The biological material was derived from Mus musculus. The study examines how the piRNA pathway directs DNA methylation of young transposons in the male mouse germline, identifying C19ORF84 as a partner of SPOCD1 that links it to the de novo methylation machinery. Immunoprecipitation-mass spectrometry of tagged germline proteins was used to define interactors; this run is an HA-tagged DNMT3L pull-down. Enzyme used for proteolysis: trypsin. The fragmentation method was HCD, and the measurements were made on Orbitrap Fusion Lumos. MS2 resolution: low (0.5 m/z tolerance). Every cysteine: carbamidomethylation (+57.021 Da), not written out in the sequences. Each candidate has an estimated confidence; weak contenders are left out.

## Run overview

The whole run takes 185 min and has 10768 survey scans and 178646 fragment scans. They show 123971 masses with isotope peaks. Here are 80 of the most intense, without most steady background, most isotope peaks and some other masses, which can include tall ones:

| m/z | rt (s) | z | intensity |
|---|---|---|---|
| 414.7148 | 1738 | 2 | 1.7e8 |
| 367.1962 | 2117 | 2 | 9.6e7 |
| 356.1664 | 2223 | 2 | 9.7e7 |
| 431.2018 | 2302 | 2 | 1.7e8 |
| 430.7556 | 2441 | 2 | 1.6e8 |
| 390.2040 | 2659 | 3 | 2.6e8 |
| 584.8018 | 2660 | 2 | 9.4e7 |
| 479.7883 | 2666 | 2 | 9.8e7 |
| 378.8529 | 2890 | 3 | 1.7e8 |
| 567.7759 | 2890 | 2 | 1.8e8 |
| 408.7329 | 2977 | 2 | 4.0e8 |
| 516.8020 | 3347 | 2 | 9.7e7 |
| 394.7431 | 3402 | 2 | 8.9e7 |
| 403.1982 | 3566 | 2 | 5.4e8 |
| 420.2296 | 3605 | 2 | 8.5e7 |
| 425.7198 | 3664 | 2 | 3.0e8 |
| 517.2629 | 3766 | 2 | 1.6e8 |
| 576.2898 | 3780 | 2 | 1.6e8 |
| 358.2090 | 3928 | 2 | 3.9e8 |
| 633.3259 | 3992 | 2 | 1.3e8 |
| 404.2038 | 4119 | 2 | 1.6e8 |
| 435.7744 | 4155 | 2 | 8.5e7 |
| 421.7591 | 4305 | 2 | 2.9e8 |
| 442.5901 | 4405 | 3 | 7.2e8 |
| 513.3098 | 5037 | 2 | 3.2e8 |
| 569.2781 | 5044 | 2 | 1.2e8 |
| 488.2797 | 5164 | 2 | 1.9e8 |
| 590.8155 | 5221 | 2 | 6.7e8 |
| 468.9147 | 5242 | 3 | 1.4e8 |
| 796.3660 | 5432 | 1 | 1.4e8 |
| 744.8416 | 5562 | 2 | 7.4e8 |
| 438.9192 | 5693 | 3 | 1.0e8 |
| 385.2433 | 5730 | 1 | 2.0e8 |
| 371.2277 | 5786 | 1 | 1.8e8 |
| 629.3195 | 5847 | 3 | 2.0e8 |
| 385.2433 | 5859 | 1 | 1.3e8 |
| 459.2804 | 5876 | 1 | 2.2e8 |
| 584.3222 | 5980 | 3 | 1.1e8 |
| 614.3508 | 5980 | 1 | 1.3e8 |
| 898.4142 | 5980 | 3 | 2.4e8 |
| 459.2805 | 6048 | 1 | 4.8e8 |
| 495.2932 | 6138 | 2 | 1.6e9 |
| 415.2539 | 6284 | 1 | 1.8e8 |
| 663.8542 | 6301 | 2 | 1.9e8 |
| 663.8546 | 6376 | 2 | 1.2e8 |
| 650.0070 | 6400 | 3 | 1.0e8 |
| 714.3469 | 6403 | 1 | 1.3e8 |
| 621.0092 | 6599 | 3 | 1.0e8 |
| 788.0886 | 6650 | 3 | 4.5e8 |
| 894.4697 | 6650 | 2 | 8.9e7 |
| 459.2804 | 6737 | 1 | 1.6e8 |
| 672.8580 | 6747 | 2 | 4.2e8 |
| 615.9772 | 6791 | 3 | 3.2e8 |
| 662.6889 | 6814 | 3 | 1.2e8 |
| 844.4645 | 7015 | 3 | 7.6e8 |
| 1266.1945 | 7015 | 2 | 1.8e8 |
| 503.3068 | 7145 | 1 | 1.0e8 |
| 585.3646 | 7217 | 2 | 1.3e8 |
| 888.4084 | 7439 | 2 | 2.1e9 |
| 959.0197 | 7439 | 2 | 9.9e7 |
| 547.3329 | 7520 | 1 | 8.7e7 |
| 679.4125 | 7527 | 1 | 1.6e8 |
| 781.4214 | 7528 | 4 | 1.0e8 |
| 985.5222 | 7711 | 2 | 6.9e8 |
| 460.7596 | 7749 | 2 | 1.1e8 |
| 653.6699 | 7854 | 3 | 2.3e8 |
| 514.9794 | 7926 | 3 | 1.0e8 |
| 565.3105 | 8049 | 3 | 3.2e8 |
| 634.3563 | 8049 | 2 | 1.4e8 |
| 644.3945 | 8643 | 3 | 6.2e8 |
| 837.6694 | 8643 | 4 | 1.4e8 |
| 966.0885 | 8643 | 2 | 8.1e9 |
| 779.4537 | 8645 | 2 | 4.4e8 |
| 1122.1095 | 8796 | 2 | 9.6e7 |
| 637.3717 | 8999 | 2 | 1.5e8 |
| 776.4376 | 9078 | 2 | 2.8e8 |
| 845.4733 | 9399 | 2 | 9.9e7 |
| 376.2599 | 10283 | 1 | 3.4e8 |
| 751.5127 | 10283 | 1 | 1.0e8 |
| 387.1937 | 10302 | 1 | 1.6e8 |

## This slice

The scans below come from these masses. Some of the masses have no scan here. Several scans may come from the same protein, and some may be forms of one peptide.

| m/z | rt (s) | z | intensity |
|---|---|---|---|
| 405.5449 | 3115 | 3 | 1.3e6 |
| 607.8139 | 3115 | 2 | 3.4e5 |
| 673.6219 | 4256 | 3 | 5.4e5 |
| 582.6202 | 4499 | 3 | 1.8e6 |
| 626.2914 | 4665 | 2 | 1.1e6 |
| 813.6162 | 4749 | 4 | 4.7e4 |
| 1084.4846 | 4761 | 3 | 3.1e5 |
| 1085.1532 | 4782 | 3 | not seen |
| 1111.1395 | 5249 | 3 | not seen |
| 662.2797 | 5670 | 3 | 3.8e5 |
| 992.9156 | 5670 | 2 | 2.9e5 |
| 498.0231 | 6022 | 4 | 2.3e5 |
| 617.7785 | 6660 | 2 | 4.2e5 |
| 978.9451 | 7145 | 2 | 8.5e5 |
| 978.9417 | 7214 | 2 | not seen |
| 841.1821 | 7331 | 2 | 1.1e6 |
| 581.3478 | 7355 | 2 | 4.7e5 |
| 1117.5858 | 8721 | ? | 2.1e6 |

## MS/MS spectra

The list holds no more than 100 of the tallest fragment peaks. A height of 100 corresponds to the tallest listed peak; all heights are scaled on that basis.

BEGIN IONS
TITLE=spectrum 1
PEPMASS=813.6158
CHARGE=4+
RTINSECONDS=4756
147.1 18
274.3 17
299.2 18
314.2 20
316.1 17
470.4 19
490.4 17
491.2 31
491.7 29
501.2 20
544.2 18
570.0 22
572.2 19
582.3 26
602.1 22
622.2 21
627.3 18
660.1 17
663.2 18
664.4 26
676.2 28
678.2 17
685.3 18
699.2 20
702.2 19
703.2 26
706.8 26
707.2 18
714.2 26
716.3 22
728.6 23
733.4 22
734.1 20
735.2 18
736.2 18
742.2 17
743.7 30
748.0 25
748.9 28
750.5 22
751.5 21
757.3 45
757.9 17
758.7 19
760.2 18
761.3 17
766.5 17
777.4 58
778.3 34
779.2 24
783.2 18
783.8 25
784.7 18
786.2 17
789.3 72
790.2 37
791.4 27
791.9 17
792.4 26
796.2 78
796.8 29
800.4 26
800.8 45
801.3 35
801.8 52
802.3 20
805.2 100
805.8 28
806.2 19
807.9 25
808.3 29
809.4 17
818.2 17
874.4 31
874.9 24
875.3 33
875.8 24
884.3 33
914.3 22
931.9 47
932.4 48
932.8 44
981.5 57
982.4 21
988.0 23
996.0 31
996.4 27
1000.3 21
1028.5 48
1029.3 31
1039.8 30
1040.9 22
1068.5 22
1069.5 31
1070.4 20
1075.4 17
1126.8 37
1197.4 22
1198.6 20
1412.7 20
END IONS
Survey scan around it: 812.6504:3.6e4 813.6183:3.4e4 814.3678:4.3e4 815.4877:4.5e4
Explained peaks: [(789.3, "b7"), (981.5, "y9"), (932.4, "y17^2+"), (800.8, "y15^2+"), (757.3, "y14^2+"), (790.2, "b7 M+1"), (1126.8, "y21^2+ or b21-H2O^2+"), (884.3, "y8"), (996.0, "y18^2+"), (491.2, "y9^2+"), (874.4, "y16^2+"), (1039.8, "y19^2+"), (714.2, "y6"), (1068.5, "y10"), (1197.4, "y11"), (1000.3, "b9"), (1198.6, "y11 M+1"), (1412.7, "y13"), (314.2, "y5^2+"), (702.2, "b6"), (627.3, "y5"), (685.3, "b6-NH3"), (274.3, "y2")]
ID: IPQM(ox)ESSPNSSSQDFSTSQESPAVSSHEVR [almost certain]

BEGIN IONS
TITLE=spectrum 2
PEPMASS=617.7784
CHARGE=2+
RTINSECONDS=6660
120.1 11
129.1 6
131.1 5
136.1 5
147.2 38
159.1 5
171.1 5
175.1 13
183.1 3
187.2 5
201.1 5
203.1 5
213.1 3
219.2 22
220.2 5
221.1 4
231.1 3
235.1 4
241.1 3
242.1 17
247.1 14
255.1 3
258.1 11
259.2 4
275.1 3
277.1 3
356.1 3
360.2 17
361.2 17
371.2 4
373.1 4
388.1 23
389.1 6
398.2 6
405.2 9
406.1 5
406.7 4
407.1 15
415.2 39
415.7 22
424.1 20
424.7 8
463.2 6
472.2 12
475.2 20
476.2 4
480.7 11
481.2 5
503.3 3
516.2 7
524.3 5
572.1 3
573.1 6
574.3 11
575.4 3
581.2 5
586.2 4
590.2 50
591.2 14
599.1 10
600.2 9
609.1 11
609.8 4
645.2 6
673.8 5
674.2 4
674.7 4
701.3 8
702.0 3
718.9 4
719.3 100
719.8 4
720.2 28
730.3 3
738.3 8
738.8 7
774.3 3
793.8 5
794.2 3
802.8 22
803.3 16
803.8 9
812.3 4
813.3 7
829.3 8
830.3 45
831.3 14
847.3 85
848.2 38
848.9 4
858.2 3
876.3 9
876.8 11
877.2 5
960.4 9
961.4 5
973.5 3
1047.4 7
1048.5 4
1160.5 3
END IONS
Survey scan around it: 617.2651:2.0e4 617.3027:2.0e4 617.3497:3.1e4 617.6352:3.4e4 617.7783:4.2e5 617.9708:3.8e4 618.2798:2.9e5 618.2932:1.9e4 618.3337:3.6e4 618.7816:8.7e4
Explained peaks: [(719.3, "y5"), (847.3, "y6"), (590.2, "y4"), (830.3, "y6-NH3"), (415.2, "y6-H2O^2+"), (848.2, "y6 M+1"), (388.1, "b3"), (424.1, "y6^2+"), (475.2, "y3"), (361.2, "y2"), (360.2, "a3"), (247.1, "a2"), (831.3, "y6-NH3 M+1"), (591.2, "y4 M+1"), (175.1, "y1"), (480.7, "y7^2+"), (258.1, "b2-NH3"), (960.4, "y7"), (701.3, "y5-H2O"), (829.3, "y6-H2O"), (516.2, "b4"), (645.2, "b5"), (389.1, "b3 M+1"), (961.4, "y7 M+1"), (159.1, "Imm-W"), (136.1, "Imm-Y"), (476.2, "y3 M+1"), (371.2, "b3-NH3"), (572.1, "y4-H2O"), (275.1, "b2")]
ID: (pyro)-QYIQEDNWR [almost certain]

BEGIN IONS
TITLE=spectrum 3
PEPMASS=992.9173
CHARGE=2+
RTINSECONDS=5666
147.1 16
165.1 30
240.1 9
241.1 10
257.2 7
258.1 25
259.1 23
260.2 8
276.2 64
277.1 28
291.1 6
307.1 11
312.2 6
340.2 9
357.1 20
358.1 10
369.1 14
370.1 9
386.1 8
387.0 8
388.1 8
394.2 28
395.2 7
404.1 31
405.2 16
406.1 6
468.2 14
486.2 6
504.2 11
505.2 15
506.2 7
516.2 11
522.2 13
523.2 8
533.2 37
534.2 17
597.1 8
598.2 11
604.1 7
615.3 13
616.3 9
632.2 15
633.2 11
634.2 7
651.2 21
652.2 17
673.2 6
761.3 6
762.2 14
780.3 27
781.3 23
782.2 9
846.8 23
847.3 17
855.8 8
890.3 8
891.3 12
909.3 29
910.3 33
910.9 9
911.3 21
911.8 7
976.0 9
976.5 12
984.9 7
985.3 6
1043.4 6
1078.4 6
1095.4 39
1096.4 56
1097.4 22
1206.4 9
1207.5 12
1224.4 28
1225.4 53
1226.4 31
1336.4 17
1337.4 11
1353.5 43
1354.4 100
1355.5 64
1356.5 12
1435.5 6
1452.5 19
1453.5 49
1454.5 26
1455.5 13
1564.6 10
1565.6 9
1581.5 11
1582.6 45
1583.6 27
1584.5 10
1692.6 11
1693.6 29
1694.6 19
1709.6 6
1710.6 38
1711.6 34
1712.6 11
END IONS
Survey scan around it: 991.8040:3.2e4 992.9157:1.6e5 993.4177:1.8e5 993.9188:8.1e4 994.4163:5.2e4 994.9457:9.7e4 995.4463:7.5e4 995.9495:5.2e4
Explained peaks: [(276.2, "b2"), (1353.5, "y10"), (1095.4, "y8"), (533.2, "b4"), (404.1, "b3"), (909.3, "y7"), (1224.4, "y9"), (394.2, "y3"), (780.3, "y6"), (258.1, "b2-H2O"), (651.2, "y5"), (1452.5, "y11"), (534.2, "b4 M+1"), (1336.4, "y10-NH3"), (147.1, "y1"), (632.2, "b5"), (505.2, "a4 or y4-NH3"), (762.2, "y6-H2O"), (522.2, "y4"), (615.3, "b5-NH3"), (1207.5, "y9-NH3"), (891.3, "y7-H2O"), (307.1, "y2"), (1692.6, "y13-NH3"), (516.2, "b4-NH3"), (504.2, "y4-H2O"), (1337.4, "y10-NH3 M+1"), (1581.5, "y12"), (1564.6, "y12-NH3"), (1565.6, "y12-NH3 M+1"), (387.0, "b3-NH3"), (890.3, "b7"), (386.1, "b3-H2O"), (395.2, "y3 M+1"), (1078.4, "y8-NH3"), (1709.6, "y13"), (761.3, "b6")]
ID: FQQEVEEWEEEQSCK [almost certain]

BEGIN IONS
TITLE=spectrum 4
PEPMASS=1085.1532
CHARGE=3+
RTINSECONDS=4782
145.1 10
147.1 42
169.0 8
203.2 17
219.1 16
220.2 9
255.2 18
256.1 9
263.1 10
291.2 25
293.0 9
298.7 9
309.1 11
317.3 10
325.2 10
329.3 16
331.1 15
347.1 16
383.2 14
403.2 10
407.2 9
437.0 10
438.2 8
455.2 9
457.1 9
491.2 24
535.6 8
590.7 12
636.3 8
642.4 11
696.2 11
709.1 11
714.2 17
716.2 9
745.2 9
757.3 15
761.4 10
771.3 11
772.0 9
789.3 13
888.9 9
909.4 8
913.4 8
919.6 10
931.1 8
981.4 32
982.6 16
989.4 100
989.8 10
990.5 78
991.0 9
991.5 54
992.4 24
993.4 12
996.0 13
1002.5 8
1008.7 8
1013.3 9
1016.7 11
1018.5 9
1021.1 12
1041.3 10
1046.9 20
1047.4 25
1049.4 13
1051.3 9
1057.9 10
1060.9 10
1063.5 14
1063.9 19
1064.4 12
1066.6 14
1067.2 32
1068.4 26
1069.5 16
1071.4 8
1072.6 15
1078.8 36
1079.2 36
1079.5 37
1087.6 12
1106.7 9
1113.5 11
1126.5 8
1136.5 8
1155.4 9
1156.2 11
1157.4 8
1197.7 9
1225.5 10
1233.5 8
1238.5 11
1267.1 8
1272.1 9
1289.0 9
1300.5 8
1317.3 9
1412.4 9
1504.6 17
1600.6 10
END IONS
Explained peaks: [(1078.8, "prec-H2O^3+"), (981.4, "y9"), (491.2, "y9^2+"), (1046.9, "y29^3+"), (714.2, "y6"), (1504.6, "b14"), (982.6, "y9 M+1"), (757.3, "y14^2+"), (789.3, "b7"), (996.0, "y18^2+"), (696.2, "y6-H2O"), (771.3, "b7-H2O"), (1600.6, "y15"), (403.2, "y3"), (1412.4, "y13"), (407.2, "y7^2+"), (1197.7, "y11"), (1126.5, "y21^2+"), (1233.5, "a12")]
ID: IPQM(ox)ESSPNSSSQDFSTSQESPAVSSHEVR at M+2 [highly likely]

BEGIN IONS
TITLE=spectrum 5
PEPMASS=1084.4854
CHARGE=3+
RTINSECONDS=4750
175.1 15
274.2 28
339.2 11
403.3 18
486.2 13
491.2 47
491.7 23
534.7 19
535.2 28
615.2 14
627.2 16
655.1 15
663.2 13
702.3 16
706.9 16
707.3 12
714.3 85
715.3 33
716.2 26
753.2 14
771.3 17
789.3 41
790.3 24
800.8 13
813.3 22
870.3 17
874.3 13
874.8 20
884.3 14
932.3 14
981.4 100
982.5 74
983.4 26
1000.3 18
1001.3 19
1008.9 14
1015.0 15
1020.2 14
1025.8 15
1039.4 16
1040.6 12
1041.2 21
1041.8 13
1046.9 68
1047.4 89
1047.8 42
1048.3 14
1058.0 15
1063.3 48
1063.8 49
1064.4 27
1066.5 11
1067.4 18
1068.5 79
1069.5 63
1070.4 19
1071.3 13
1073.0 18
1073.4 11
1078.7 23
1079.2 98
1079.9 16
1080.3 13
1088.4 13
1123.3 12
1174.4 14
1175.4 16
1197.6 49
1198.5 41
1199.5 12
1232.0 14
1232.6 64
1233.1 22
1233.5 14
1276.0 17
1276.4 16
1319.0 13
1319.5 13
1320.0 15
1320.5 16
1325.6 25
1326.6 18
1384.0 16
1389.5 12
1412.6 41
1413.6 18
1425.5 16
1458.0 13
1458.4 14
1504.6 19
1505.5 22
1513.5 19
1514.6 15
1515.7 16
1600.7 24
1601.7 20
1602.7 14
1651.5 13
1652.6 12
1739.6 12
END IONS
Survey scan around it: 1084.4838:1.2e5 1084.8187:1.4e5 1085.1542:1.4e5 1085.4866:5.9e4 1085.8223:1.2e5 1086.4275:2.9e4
Same neutral mass as scan 1, at another charge and at about the same time. Shared peaks include that scan's y8, y9, y9^2+, y10, y11, y13, y15^2+ and y19^2+.
Explained peaks: [(981.4, "y9"), (714.3, "y6"), (1068.5, "y10"), (982.5, "y9 M+1"), (1046.9, "y29^3+"), (1069.5, "y10 M+1"), (1197.6, "y11"), (491.2, "y9^2+"), (1198.5, "y11 M+1"), (1412.6, "y13"), (789.3, "b7"), (715.3, "y6 M+1"), (274.2, "y2"), (1325.6, "y12"), (790.3, "b7 M+1"), (1600.7, "y15"), (1078.7, "prec-H2O^3+"), (813.3, "y7"), (1601.7, "y15 M+1"), (1504.6, "b14"), (403.3, "y3"), (1000.3, "b9"), (1326.6, "y12 M+1"), (1413.6, "y13 M+1"), (870.3, "b16^2+"), (771.3, "b7-H2O"), (1276.0, "y24^2+"), (1039.4, "y19^2+"), (1384.0, "y26^2+"), (627.2, "y5"), (706.9, "y13^2+"), (702.3, "b6"), (175.1, "y1"), (615.2, "b5"), (884.3, "y8"), (1174.4, "b11"), (1232.0, "y23^2+"), (486.2, "b4"), (800.8, "y15^2+"), (1319.0, "y25^2+"), (1389.5, "b13"), (339.2, "b3")]
ID: IPQM(ox)ESSPNSSSQDFSTSQESPAVSSHEVR [almost certain]

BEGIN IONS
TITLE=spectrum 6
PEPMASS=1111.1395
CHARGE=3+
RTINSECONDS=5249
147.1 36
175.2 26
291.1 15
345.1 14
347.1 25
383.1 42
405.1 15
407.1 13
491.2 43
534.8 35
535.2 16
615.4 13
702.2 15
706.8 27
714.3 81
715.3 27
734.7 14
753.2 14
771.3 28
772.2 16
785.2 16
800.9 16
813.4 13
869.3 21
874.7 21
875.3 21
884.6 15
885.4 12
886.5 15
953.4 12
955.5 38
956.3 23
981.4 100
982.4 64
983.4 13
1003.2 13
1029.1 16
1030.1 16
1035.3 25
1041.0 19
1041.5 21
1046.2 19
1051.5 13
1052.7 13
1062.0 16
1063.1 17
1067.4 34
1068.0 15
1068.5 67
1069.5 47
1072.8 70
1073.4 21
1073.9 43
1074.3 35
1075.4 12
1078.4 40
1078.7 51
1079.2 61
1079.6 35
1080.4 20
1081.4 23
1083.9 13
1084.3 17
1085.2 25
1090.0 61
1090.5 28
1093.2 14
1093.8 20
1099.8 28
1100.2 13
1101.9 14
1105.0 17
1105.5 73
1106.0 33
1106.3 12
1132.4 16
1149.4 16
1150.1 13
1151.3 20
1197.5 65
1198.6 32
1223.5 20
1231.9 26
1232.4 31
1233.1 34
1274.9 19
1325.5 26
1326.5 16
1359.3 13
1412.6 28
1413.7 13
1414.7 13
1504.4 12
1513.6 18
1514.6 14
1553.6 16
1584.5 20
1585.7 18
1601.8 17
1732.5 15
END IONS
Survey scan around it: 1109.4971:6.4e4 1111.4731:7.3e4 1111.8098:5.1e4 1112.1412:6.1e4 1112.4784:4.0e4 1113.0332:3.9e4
Against scan 5, this peptide measures about 79.96 Da heavier. The peaks in common include that scan's y9, y9^2+, y10, y11, y12, y13, y13^2+ and y15^2+. Moved by the same mass, divided by the ion's charge: that scan's b14 to 1584.5, y25^2+ to 1359.3.
Explained peaks: [(981.4, "y9"), (714.3, "y6"), (1105.5, "prec-H2O^3+"), (1068.5, "y10"), (1197.5, "y11"), (982.4, "y9 M+1"), (1078.7, "prec-H3PO4^3+"), (1069.5, "y10 M+1"), (491.2, "y9^2+"), (1074.3, "y20-H3PO4^2+"), (1198.6, "y11 M+1"), (771.3, "b7-H2O"), (1412.6, "y13"), (715.3, "y6 M+1"), (706.8, "y13^2+"), (1325.5, "y12"), (175.2, "y1"), (869.3, "b8-NH3"), (874.7, "y16^2+"), (1223.5, "y22^2+"), (1584.5, "b14"), (1585.7, "b14 M+1"), (1513.6, "y14"), (772.2, "b7-H2O M+1"), (1132.4, "b20^2+"), (1326.5, "y12 M+1"), (800.9, "y15^2+"), (884.6, "y8"), (886.5, "b8"), (1068.0, "b19^2+"), (702.2, "b6"), (1514.6, "y14 M+1"), (407.1, "y7^2+"), (1359.3, "y25^2+"), (1413.7, "y13 M+1"), (1051.5, "y10-NH3"), (615.4, "b5"), (813.4, "y7")]
ID: IPQM(ox)ESSPNSSS(ph)QDFSTSQESPAVSSHEVR [more likely than not]; or IPQM(ox)ESSPNSS(ph)SQDFSTSQESPAVSSHEVR [less likely]; or IPQM(ox)ESSPNSSSQDFS(ph)TSQESPAVSSHEVR [less likely]; or IPQM(ox)ESS(ph)PNSSSQDFSTSQESPAVSSHEVR [less likely]

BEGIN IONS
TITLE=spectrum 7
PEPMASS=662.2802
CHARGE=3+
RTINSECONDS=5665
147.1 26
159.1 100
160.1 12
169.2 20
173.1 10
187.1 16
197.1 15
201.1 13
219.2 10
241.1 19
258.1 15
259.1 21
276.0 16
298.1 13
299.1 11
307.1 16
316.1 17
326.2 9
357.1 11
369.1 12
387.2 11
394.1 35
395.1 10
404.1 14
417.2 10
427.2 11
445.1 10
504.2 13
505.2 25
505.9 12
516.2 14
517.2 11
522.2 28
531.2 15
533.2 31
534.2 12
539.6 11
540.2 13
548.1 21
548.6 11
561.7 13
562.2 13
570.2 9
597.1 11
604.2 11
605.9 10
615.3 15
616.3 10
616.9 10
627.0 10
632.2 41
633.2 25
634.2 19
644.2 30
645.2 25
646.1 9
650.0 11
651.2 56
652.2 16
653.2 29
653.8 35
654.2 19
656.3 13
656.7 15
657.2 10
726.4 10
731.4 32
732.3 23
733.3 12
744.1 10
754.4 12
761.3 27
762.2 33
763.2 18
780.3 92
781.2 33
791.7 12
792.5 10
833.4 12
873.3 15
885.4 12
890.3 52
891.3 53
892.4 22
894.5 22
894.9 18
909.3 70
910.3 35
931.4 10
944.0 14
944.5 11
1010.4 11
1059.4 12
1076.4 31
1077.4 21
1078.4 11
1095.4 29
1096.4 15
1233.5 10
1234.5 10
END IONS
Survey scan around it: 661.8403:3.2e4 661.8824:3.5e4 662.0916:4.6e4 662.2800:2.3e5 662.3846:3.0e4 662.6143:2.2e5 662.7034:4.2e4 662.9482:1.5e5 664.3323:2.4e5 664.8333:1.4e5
Same neutral mass as scan 3, at another charge and at about the same time. Shared peaks include that scan's y1, y2, y3, y4, y5, y6, y7 and y8.
Explained peaks: [(159.1, "Imm-W"), (780.3, "y6"), (909.3, "y7"), (651.2, "y5"), (890.3, "b7"), (632.2, "b5"), (910.3, "y7 M+1"), (394.1, "y3"), (762.2, "y6-H2O"), (781.2, "y6 M+1"), (533.2, "b4"), (1076.4, "b8"), (1095.4, "y8"), (522.2, "y4"), (761.3, "b6"), (147.1, "y1"), (505.2, "a4 or y4-NH3"), (259.1, "b2-NH3"), (1077.4, "b8 M+1"), (276.0, "b2"), (652.2, "y5 M+1"), (307.1, "y2"), (258.1, "b2-H2O"), (1096.4, "y8 M+1"), (615.3, "b5-NH3"), (516.2, "b4-NH3"), (404.1, "b3"), (504.2, "y4-H2O"), (791.7, "y12^2+"), (534.2, "b4 M+1"), (395.1, "y3 M+1"), (326.2, "y5^2+")]
ID: FQQEVEEWEEEQSCK [almost certain]

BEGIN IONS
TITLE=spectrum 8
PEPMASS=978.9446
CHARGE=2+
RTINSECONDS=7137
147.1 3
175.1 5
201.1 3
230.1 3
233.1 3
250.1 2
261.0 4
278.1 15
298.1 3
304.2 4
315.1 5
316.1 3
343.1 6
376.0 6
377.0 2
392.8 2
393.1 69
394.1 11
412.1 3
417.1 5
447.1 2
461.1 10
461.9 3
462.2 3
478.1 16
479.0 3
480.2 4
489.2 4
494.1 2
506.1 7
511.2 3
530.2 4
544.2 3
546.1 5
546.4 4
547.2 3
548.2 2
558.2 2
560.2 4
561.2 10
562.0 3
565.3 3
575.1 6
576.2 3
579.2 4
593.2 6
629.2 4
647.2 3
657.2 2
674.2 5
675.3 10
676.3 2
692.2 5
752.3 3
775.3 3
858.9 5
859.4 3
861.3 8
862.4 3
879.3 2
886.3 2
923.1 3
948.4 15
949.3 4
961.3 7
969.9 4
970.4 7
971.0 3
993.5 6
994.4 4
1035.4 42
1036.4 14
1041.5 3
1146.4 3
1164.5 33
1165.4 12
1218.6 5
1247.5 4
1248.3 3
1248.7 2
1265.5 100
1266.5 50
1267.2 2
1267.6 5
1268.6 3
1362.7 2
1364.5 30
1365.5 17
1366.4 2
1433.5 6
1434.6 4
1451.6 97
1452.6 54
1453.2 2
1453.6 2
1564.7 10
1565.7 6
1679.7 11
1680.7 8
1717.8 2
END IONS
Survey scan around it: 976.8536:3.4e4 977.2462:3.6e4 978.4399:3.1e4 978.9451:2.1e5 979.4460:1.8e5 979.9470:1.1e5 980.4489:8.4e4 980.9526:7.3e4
Explained peaks: [(1265.5, "y10"), (1451.6, "y12"), (393.1, "b3"), (1452.6, "y12 M+1"), (1266.5, "y10 M+1"), (1035.4, "y8"), (1164.5, "y9"), (1364.5, "y11"), (1365.5, "y11 M+1"), (478.1, "a4"), (948.4, "y7"), (278.1, "b2"), (1036.4, "y8 M+1"), (1165.4, "y9 M+1"), (394.1, "b3 M+1"), (1679.7, "y14"), (675.3, "y5"), (1564.7, "y13"), (1680.7, "y14 M+1"), (861.3, "y6"), (506.1, "b4"), (593.2, "b5"), (1433.5, "y12-H2O"), (1565.7, "y13 M+1"), (575.1, "b5-H2O"), (376.0, "b3-NH3"), (417.1, "y3"), (674.2, "b6-H2O"), (175.1, "y1"), (546.1, "y4"), (692.2, "b6"), (969.9, "prec-H2O^2+"), (949.3, "y7 M+1"), (1247.5, "y10-H2O"), (261.0, "b2-NH3"), (304.2, "y2"), (489.2, "b4-NH3"), (1248.3, "y10-H2O M+1"), (775.3, "b7-H2O"), (862.4, "y6 M+1"), (1146.4, "y9-H2O"), (565.3, "a5"), (657.2, "y5-H2O"), (676.3, "y5 M+1"), (377.0, "b3-NH3 M+1"), (250.1, "a2")]
ID: YNDISVTESSWEELER [almost certain]

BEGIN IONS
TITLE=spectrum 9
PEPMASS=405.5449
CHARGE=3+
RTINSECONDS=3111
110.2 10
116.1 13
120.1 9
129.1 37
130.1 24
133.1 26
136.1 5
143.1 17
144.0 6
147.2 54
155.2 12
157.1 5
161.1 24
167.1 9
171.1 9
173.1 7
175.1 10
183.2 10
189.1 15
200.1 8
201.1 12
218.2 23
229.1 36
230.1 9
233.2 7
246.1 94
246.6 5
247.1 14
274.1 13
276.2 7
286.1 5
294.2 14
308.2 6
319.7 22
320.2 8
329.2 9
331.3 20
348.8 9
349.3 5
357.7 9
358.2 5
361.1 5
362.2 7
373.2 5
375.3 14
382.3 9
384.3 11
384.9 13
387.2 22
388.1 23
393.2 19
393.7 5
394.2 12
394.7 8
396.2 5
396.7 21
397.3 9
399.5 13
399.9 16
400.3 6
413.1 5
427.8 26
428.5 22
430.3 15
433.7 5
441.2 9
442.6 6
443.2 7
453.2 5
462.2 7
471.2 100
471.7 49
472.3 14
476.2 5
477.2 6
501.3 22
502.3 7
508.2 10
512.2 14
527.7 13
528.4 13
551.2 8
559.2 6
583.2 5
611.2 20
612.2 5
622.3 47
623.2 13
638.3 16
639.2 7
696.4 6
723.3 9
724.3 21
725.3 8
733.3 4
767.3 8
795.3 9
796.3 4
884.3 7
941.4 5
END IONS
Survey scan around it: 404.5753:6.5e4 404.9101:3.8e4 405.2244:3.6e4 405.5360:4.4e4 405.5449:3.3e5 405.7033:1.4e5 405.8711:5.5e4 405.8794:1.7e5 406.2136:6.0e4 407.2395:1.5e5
Explained peaks: [(471.2, "y9^2+"), (246.1, "a2"), (147.2, "y1"), (129.1, "y1-H2O"), (427.8, "y8^2+"), (133.1, "a1"), (218.2, "y2"), (319.7, "y6^2+"), (501.3, "y5"), (331.3, "y3"), (393.2, "b7^2+"), (638.3, "y6"), (399.9, "prec-H2O^3+"), (430.3, "y4"), (274.1, "b2"), (527.7, "y10^2+"), (201.1, "y2-NH3"), (384.3, "y7^2+ or b7-H2O^2+"), (110.2, "Imm-H"), (357.7, "b6^2+"), (767.3, "y7 or b7-H2O"), (200.1, "y2-H2O"), (639.2, "y6 M+1"), (502.3, "y5 M+1"), (884.3, "b8"), (361.1, "b3"), (941.4, "y9")]
ID: CLSSEHAVIAK [almost certain]

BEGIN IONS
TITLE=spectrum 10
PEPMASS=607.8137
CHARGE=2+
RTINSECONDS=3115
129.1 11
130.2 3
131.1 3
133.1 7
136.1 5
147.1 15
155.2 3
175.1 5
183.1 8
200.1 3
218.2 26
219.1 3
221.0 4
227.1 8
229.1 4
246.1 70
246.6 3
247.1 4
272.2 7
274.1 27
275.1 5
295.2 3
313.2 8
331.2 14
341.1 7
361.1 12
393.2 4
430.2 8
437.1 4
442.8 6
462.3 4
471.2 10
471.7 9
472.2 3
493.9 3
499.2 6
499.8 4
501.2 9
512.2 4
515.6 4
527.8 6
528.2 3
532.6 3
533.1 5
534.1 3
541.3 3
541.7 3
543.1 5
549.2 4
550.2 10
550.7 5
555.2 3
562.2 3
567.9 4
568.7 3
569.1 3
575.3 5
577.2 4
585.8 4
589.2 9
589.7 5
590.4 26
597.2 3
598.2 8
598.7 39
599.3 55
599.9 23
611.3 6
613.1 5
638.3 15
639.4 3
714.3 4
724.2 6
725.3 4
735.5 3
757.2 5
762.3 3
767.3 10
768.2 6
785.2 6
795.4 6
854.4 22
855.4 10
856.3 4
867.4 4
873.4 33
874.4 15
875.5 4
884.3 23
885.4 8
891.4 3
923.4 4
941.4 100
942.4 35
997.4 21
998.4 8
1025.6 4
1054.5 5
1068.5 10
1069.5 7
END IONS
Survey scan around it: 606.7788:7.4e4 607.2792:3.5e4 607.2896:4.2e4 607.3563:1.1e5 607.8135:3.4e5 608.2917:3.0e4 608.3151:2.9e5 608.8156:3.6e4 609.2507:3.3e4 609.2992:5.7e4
The same neutral mass as scan 9, in a different charge state and at about the same time. The peaks in common include scan 9's b8, y1, y2, y3, y5, y6, y9 and y9^2+.
Explained peaks: [(941.4, "y9"), (246.1, "a2"), (598.7, "prec-H2O^2+"), (942.4, "y9 M+1"), (274.1, "b2"), (218.2, "y2"), (884.3, "b8"), (854.4, "y8"), (997.4, "b9"), (147.1, "y1"), (638.3, "y6"), (331.2, "y3"), (361.1, "b3"), (129.1, "y1-H2O"), (855.4, "y8 M+1"), (471.2, "y9^2+"), (767.3, "y7"), (1068.5, "b10"), (501.2, "y5"), (313.2, "y3-H2O"), (885.4, "b8 M+1"), (998.4, "b9 M+1"), (1069.5, "b10 M+1"), (133.1, "a1"), (785.2, "b7"), (768.2, "y7 M+1"), (1054.5, "y10"), (577.2, "b5"), (714.3, "b6"), (200.1, "y2-H2O"), (639.4, "y6 M+1")]
ID: CLSSEHAVIAK [almost certain]

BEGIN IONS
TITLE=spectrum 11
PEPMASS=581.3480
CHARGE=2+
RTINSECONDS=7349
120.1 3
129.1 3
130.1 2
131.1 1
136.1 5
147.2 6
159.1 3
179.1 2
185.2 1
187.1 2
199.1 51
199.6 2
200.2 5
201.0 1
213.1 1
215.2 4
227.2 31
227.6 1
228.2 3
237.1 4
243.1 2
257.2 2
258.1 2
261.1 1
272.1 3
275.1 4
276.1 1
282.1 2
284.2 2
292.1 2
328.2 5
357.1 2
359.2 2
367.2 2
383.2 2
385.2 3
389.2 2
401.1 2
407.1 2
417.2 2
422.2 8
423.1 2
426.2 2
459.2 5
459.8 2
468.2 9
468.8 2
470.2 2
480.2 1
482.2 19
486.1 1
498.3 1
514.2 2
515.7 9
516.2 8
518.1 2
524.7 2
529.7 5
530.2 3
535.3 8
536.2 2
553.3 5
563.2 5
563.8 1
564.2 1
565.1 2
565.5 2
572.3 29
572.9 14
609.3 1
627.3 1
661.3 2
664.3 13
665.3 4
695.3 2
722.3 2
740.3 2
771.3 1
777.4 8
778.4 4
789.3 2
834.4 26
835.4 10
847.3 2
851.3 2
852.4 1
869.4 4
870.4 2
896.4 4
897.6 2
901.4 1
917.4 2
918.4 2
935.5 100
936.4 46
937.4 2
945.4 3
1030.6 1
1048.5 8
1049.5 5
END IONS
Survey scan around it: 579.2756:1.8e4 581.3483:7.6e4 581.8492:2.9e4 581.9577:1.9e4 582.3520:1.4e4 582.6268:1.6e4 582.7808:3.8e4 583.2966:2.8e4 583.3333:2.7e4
Explained peaks: [(935.5, "y8"), (199.1, "a2"), (936.4, "y8 M+1"), (227.2, "b2"), (572.3, "prec-H2O^2+"), (834.4, "y7"), (664.3, "y5"), (835.4, "y7 M+1"), (515.7, "y9-H2O^2+"), (468.2, "y8^2+"), (1048.5, "y9"), (535.3, "y4"), (422.2, "y3"), (777.4, "y6"), (147.2, "y1"), (328.2, "b3"), (1049.5, "y9 M+1"), (275.1, "y2"), (869.4, "b8-H2O"), (665.3, "y5 M+1"), (778.4, "y6 M+1"), (385.2, "b4"), (120.1, "Imm-F"), (129.1, "y1-H2O"), (536.2, "y4 M+1"), (258.1, "y2-NH3"), (870.4, "b8-H2O M+1"), (918.4, "y8-NH3"), (389.2, "y6^2+"), (740.3, "b7"), (367.2, "b4-H2O"), (423.1, "y3 M+1")]
ID: LLTGLELFQK [almost certain]

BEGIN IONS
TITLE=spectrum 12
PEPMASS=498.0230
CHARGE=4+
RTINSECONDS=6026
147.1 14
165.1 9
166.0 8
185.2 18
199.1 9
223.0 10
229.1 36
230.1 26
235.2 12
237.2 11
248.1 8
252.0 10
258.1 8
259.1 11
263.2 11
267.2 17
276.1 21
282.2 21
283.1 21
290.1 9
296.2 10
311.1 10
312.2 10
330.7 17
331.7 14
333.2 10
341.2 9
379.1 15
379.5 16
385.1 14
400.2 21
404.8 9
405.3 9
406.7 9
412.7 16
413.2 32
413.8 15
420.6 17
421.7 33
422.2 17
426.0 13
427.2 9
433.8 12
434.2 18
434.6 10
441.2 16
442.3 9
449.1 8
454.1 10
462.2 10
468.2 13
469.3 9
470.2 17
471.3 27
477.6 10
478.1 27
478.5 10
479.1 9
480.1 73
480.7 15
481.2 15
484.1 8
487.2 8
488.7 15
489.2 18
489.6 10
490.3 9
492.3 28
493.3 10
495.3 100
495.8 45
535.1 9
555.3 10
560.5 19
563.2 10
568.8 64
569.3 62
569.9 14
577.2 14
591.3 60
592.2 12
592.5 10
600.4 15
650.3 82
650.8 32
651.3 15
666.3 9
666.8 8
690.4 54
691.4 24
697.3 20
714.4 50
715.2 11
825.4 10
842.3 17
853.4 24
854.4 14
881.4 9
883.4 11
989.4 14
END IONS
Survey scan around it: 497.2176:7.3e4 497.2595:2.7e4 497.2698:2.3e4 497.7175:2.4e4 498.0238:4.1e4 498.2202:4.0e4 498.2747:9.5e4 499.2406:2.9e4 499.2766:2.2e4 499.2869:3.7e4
Explained peaks: [(495.3, "y8^2+"), (650.3, "y10^2+"), (568.8, "y9^2+"), (591.3, "b5"), (690.4, "b6"), (714.4, "y6"), (421.7, "y7^2+"), (471.3, "y4"), (691.4, "b6 M+1"), (853.4, "b7"), (400.2, "y3"), (697.3, "y6-NH3"), (842.3, "y7"), (379.1, "b3"), (600.4, "y5"), (989.4, "y8"), (854.4, "b7 M+1"), (592.2, "b5 M+1"), (296.2, "b5^2+"), (427.2, "b7^2+")]
ID: LQHVLVYFFQNEAPKR [almost certain]

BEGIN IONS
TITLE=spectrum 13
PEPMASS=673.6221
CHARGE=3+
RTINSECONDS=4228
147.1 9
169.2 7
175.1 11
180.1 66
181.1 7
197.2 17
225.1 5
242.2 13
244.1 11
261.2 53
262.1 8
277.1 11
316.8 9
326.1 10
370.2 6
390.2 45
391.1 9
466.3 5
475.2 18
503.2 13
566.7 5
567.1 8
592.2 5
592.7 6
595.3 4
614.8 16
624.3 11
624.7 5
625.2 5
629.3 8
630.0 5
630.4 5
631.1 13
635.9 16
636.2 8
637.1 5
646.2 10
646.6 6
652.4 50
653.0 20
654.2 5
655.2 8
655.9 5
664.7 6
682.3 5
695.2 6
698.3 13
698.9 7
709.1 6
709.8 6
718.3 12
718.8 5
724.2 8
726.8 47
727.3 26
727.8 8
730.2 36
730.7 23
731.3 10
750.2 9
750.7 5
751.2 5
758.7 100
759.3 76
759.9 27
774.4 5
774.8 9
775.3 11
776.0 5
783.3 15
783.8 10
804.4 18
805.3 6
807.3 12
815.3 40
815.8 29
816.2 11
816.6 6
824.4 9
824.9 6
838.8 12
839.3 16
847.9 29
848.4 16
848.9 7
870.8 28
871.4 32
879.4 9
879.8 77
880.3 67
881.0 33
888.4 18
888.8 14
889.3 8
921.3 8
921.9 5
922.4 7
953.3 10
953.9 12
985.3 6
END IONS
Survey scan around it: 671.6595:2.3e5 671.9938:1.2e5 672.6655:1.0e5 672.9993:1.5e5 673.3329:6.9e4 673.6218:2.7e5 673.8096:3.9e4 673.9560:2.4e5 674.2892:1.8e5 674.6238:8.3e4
Explained peaks: [(758.7, "y12^2+"), (879.8, "y14^2+"), (261.2, "b2"), (390.2, "b3"), (815.3, "y13^2+"), (730.2, "y11^2+"), (503.2, "b4"), (953.9, "y15^2+"), (175.1, "y1"), (624.3, "y9^2+"), (391.1, "b3 M+1"), (636.2, "y15^3+"), (567.1, "y8^2+ or b10^2+"), (724.2, "y5"), (466.3, "y3"), (595.3, "y4")]
ID: LM(ox)EIGPDDMNM(diox)EEYKR [about even]; or LM(ox)EIGPDDM(diox)NMEEYKR [about even]

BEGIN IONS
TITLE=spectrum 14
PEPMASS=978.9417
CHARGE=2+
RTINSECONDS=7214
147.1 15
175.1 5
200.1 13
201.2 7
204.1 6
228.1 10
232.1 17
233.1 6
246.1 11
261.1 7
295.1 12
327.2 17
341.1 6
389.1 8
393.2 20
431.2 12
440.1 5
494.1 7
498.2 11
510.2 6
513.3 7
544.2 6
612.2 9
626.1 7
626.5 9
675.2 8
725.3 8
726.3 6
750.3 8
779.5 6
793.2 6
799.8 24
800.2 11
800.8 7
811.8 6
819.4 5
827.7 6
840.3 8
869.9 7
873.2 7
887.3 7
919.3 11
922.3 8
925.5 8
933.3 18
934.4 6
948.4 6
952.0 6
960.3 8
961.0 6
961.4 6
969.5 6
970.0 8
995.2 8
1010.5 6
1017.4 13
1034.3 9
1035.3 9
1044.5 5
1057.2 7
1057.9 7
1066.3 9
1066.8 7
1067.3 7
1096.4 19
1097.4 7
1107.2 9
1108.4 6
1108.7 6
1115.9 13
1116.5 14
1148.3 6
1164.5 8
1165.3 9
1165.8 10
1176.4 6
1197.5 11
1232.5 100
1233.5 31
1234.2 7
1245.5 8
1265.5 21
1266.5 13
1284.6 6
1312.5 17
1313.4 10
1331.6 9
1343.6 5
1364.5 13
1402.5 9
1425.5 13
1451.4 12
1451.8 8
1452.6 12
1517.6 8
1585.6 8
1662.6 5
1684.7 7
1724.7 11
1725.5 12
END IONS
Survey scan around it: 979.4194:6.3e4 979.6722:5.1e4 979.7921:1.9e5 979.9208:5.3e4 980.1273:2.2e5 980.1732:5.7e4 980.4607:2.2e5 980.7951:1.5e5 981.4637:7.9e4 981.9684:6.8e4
The same precursor as scan 8. The peaks in common include that scan's b3, y1, y7, y8, y9, y10, y11 and y12.
Explained peaks: [(1265.5, "y10"), (393.2, "b3"), (1096.4, "b10"), (1364.5, "y11"), (1017.4, "y8-H2O"), (1266.5, "y10 M+1"), (1451.4, "y12"), (1035.3, "y8"), (922.3, "b8"), (970.0, "prec-H2O^2+"), (840.3, "y14^2+"), (1164.5, "y9"), (261.1, "b2-NH3"), (1097.4, "b10 M+1"), (948.4, "y7"), (793.2, "b7"), (1662.6, "y14-NH3"), (175.1, "y1")]
ID: YNDISVTESSWEELER [highly likely]

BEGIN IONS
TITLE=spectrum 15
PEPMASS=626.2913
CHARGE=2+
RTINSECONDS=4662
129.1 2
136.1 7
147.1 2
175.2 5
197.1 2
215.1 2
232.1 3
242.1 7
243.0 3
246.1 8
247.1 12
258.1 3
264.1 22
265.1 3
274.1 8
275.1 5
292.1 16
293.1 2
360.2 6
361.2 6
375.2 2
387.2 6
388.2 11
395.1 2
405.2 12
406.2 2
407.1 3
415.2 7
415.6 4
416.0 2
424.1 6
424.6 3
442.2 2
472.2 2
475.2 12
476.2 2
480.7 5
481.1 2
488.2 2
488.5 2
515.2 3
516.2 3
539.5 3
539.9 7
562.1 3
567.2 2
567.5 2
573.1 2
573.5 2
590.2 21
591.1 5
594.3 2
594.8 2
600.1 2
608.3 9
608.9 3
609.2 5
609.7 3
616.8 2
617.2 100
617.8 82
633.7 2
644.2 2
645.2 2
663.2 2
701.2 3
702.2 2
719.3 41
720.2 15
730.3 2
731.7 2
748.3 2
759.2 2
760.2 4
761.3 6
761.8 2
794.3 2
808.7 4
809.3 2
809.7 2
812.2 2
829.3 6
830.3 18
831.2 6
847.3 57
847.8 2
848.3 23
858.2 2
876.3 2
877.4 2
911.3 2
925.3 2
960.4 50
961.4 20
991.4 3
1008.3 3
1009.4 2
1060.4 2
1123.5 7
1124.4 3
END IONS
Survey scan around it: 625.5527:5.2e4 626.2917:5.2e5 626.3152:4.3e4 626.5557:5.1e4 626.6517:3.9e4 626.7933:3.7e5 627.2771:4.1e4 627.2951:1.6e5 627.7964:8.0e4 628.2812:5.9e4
Relative to scan 2, the neutral mass is about 17.03 Da heavier. Recurring here: scan 2's y2, y3, y4, y5, y6, y6^2+, y7 and y7^2+. Shifted by that mass: that scan's b2 to 292.1, b3 to 405.2.
Explained peaks: [(617.2, "prec-H2O^2+"), (847.3, "y6"), (960.4, "y7"), (719.3, "y5"), (264.1, "a2"), (590.2, "y4"), (961.4, "y7 M+1"), (830.3, "y6-NH3"), (292.1, "b2"), (720.2, "y5 M+1"), (475.2, "y3"), (405.2, "b3"), (388.2, "b3-NH3"), (274.1, "b2-H2O"), (136.1, "Imm-Y"), (1123.5, "y8"), (361.2, "y2"), (831.2, "y6-NH3 M+1"), (424.1, "y6^2+"), (387.2, "b3-H2O"), (829.3, "y6-H2O"), (480.7, "y7^2+"), (175.2, "y1"), (591.1, "y4 M+1"), (760.2, "b6-NH3"), (516.2, "b4-NH3"), (1124.4, "y8 M+1"), (515.2, "b4-H2O"), (701.2, "y5-H2O"), (406.2, "b3 M+1"), (476.2, "y3 M+1")]
ID: QYIQEDNWR [almost certain]

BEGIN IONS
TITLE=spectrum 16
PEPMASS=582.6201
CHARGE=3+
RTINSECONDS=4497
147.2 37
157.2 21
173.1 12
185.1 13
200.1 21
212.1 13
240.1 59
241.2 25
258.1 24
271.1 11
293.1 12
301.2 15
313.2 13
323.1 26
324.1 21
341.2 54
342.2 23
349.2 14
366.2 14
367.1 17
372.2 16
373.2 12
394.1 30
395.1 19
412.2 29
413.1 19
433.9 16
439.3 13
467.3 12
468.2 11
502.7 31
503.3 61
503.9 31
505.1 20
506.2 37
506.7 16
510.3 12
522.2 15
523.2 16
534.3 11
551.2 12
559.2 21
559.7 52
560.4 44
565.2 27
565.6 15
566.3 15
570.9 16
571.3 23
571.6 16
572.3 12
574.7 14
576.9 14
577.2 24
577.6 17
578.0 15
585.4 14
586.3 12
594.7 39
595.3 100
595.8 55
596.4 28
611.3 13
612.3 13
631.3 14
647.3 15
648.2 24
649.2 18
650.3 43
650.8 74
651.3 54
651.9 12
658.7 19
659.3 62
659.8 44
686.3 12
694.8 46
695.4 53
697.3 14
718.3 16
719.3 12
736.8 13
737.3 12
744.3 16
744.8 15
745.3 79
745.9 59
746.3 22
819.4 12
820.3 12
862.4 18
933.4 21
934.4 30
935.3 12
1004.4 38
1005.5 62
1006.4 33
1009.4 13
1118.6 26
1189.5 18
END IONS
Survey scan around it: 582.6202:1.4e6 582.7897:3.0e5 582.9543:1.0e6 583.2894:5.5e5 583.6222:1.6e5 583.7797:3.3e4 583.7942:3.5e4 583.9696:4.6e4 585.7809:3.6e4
Explained peaks: [(595.3, "y11^2+"), (745.3, "y14^2+"), (659.3, "y12^2+"), (240.1, "b2-H2O"), (559.7, "y10^2+"), (694.8, "y13^2+"), (1004.4, "y9"), (147.2, "y1"), (502.7, "y9^2+"), (412.2, "b4-H2O"), (258.1, "b2"), (933.4, "y8"), (718.3, "y6"), (647.3, "y5"), (576.9, "prec-H2O^3+"), (439.3, "y3"), (612.3, "b6-NH3"), (611.3, "b6-H2O"), (467.3, "y8^2+"), (819.4, "y7"), (510.3, "y4")]
ID: EQTAQAIANTAHAYEK [almost certain]

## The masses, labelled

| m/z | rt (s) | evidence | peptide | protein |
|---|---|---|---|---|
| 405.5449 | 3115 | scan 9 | CLSSEHAVIAK | Usp28 |
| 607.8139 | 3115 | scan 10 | CLSSEHAVIAK | Usp28 |
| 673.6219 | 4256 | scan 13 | LM(ox)EIGPDDMNM(diox)EEYKR (site uncertain) | Usp28 |
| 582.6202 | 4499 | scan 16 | EQTAQAIANTAHAYEK | Usp28 |
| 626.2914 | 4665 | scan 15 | QYIQEDNWR | Usp28 |
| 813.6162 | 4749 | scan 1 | IPQM(ox)ESSPNSSSQDFSTSQESPAVSSHEVR | Usp28 |
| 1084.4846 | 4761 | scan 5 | IPQM(ox)ESSPNSSSQDFSTSQESPAVSSHEVR | Usp28 |
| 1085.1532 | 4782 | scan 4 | IPQM(ox)ESSPNSSSQDFSTSQESPAVSSHEVR at M+2 | Usp28 |
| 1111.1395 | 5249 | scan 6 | IPQM(ox)ESSPNSSS(ph)QDFSTSQESPAVSSHEVR (site uncertain) | Usp28 |
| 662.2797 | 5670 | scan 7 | FQQEVEEWEEEQSCK | Usp28 |
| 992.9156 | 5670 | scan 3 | FQQEVEEWEEEQSCK | Usp28 |
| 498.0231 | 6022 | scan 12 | LQHVLVYFFQNEAPKR | Usp28 |
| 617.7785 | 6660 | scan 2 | (pyro)-QYIQEDNWR | Usp28 |
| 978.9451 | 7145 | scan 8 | YNDISVTESSWEELER | Usp28 |
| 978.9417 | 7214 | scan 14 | YNDISVTESSWEELER | Usp28 |
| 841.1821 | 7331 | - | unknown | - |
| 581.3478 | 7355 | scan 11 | LLTGLELFQK | Usp28 |
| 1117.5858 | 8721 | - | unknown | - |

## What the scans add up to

- Scans 1, 2, 3, 4, 5, 6, 7, 8, 9, 10, 11, 12, 13, 14, 15 and 16: 9 peptides of Ubiquitin carboxyl-terminal hydrolase 28 (Usp28, Q5I043). These scans cover residues 621-636, 685-765, 799-814, 846-861 and 876-885 of its 1051 residues.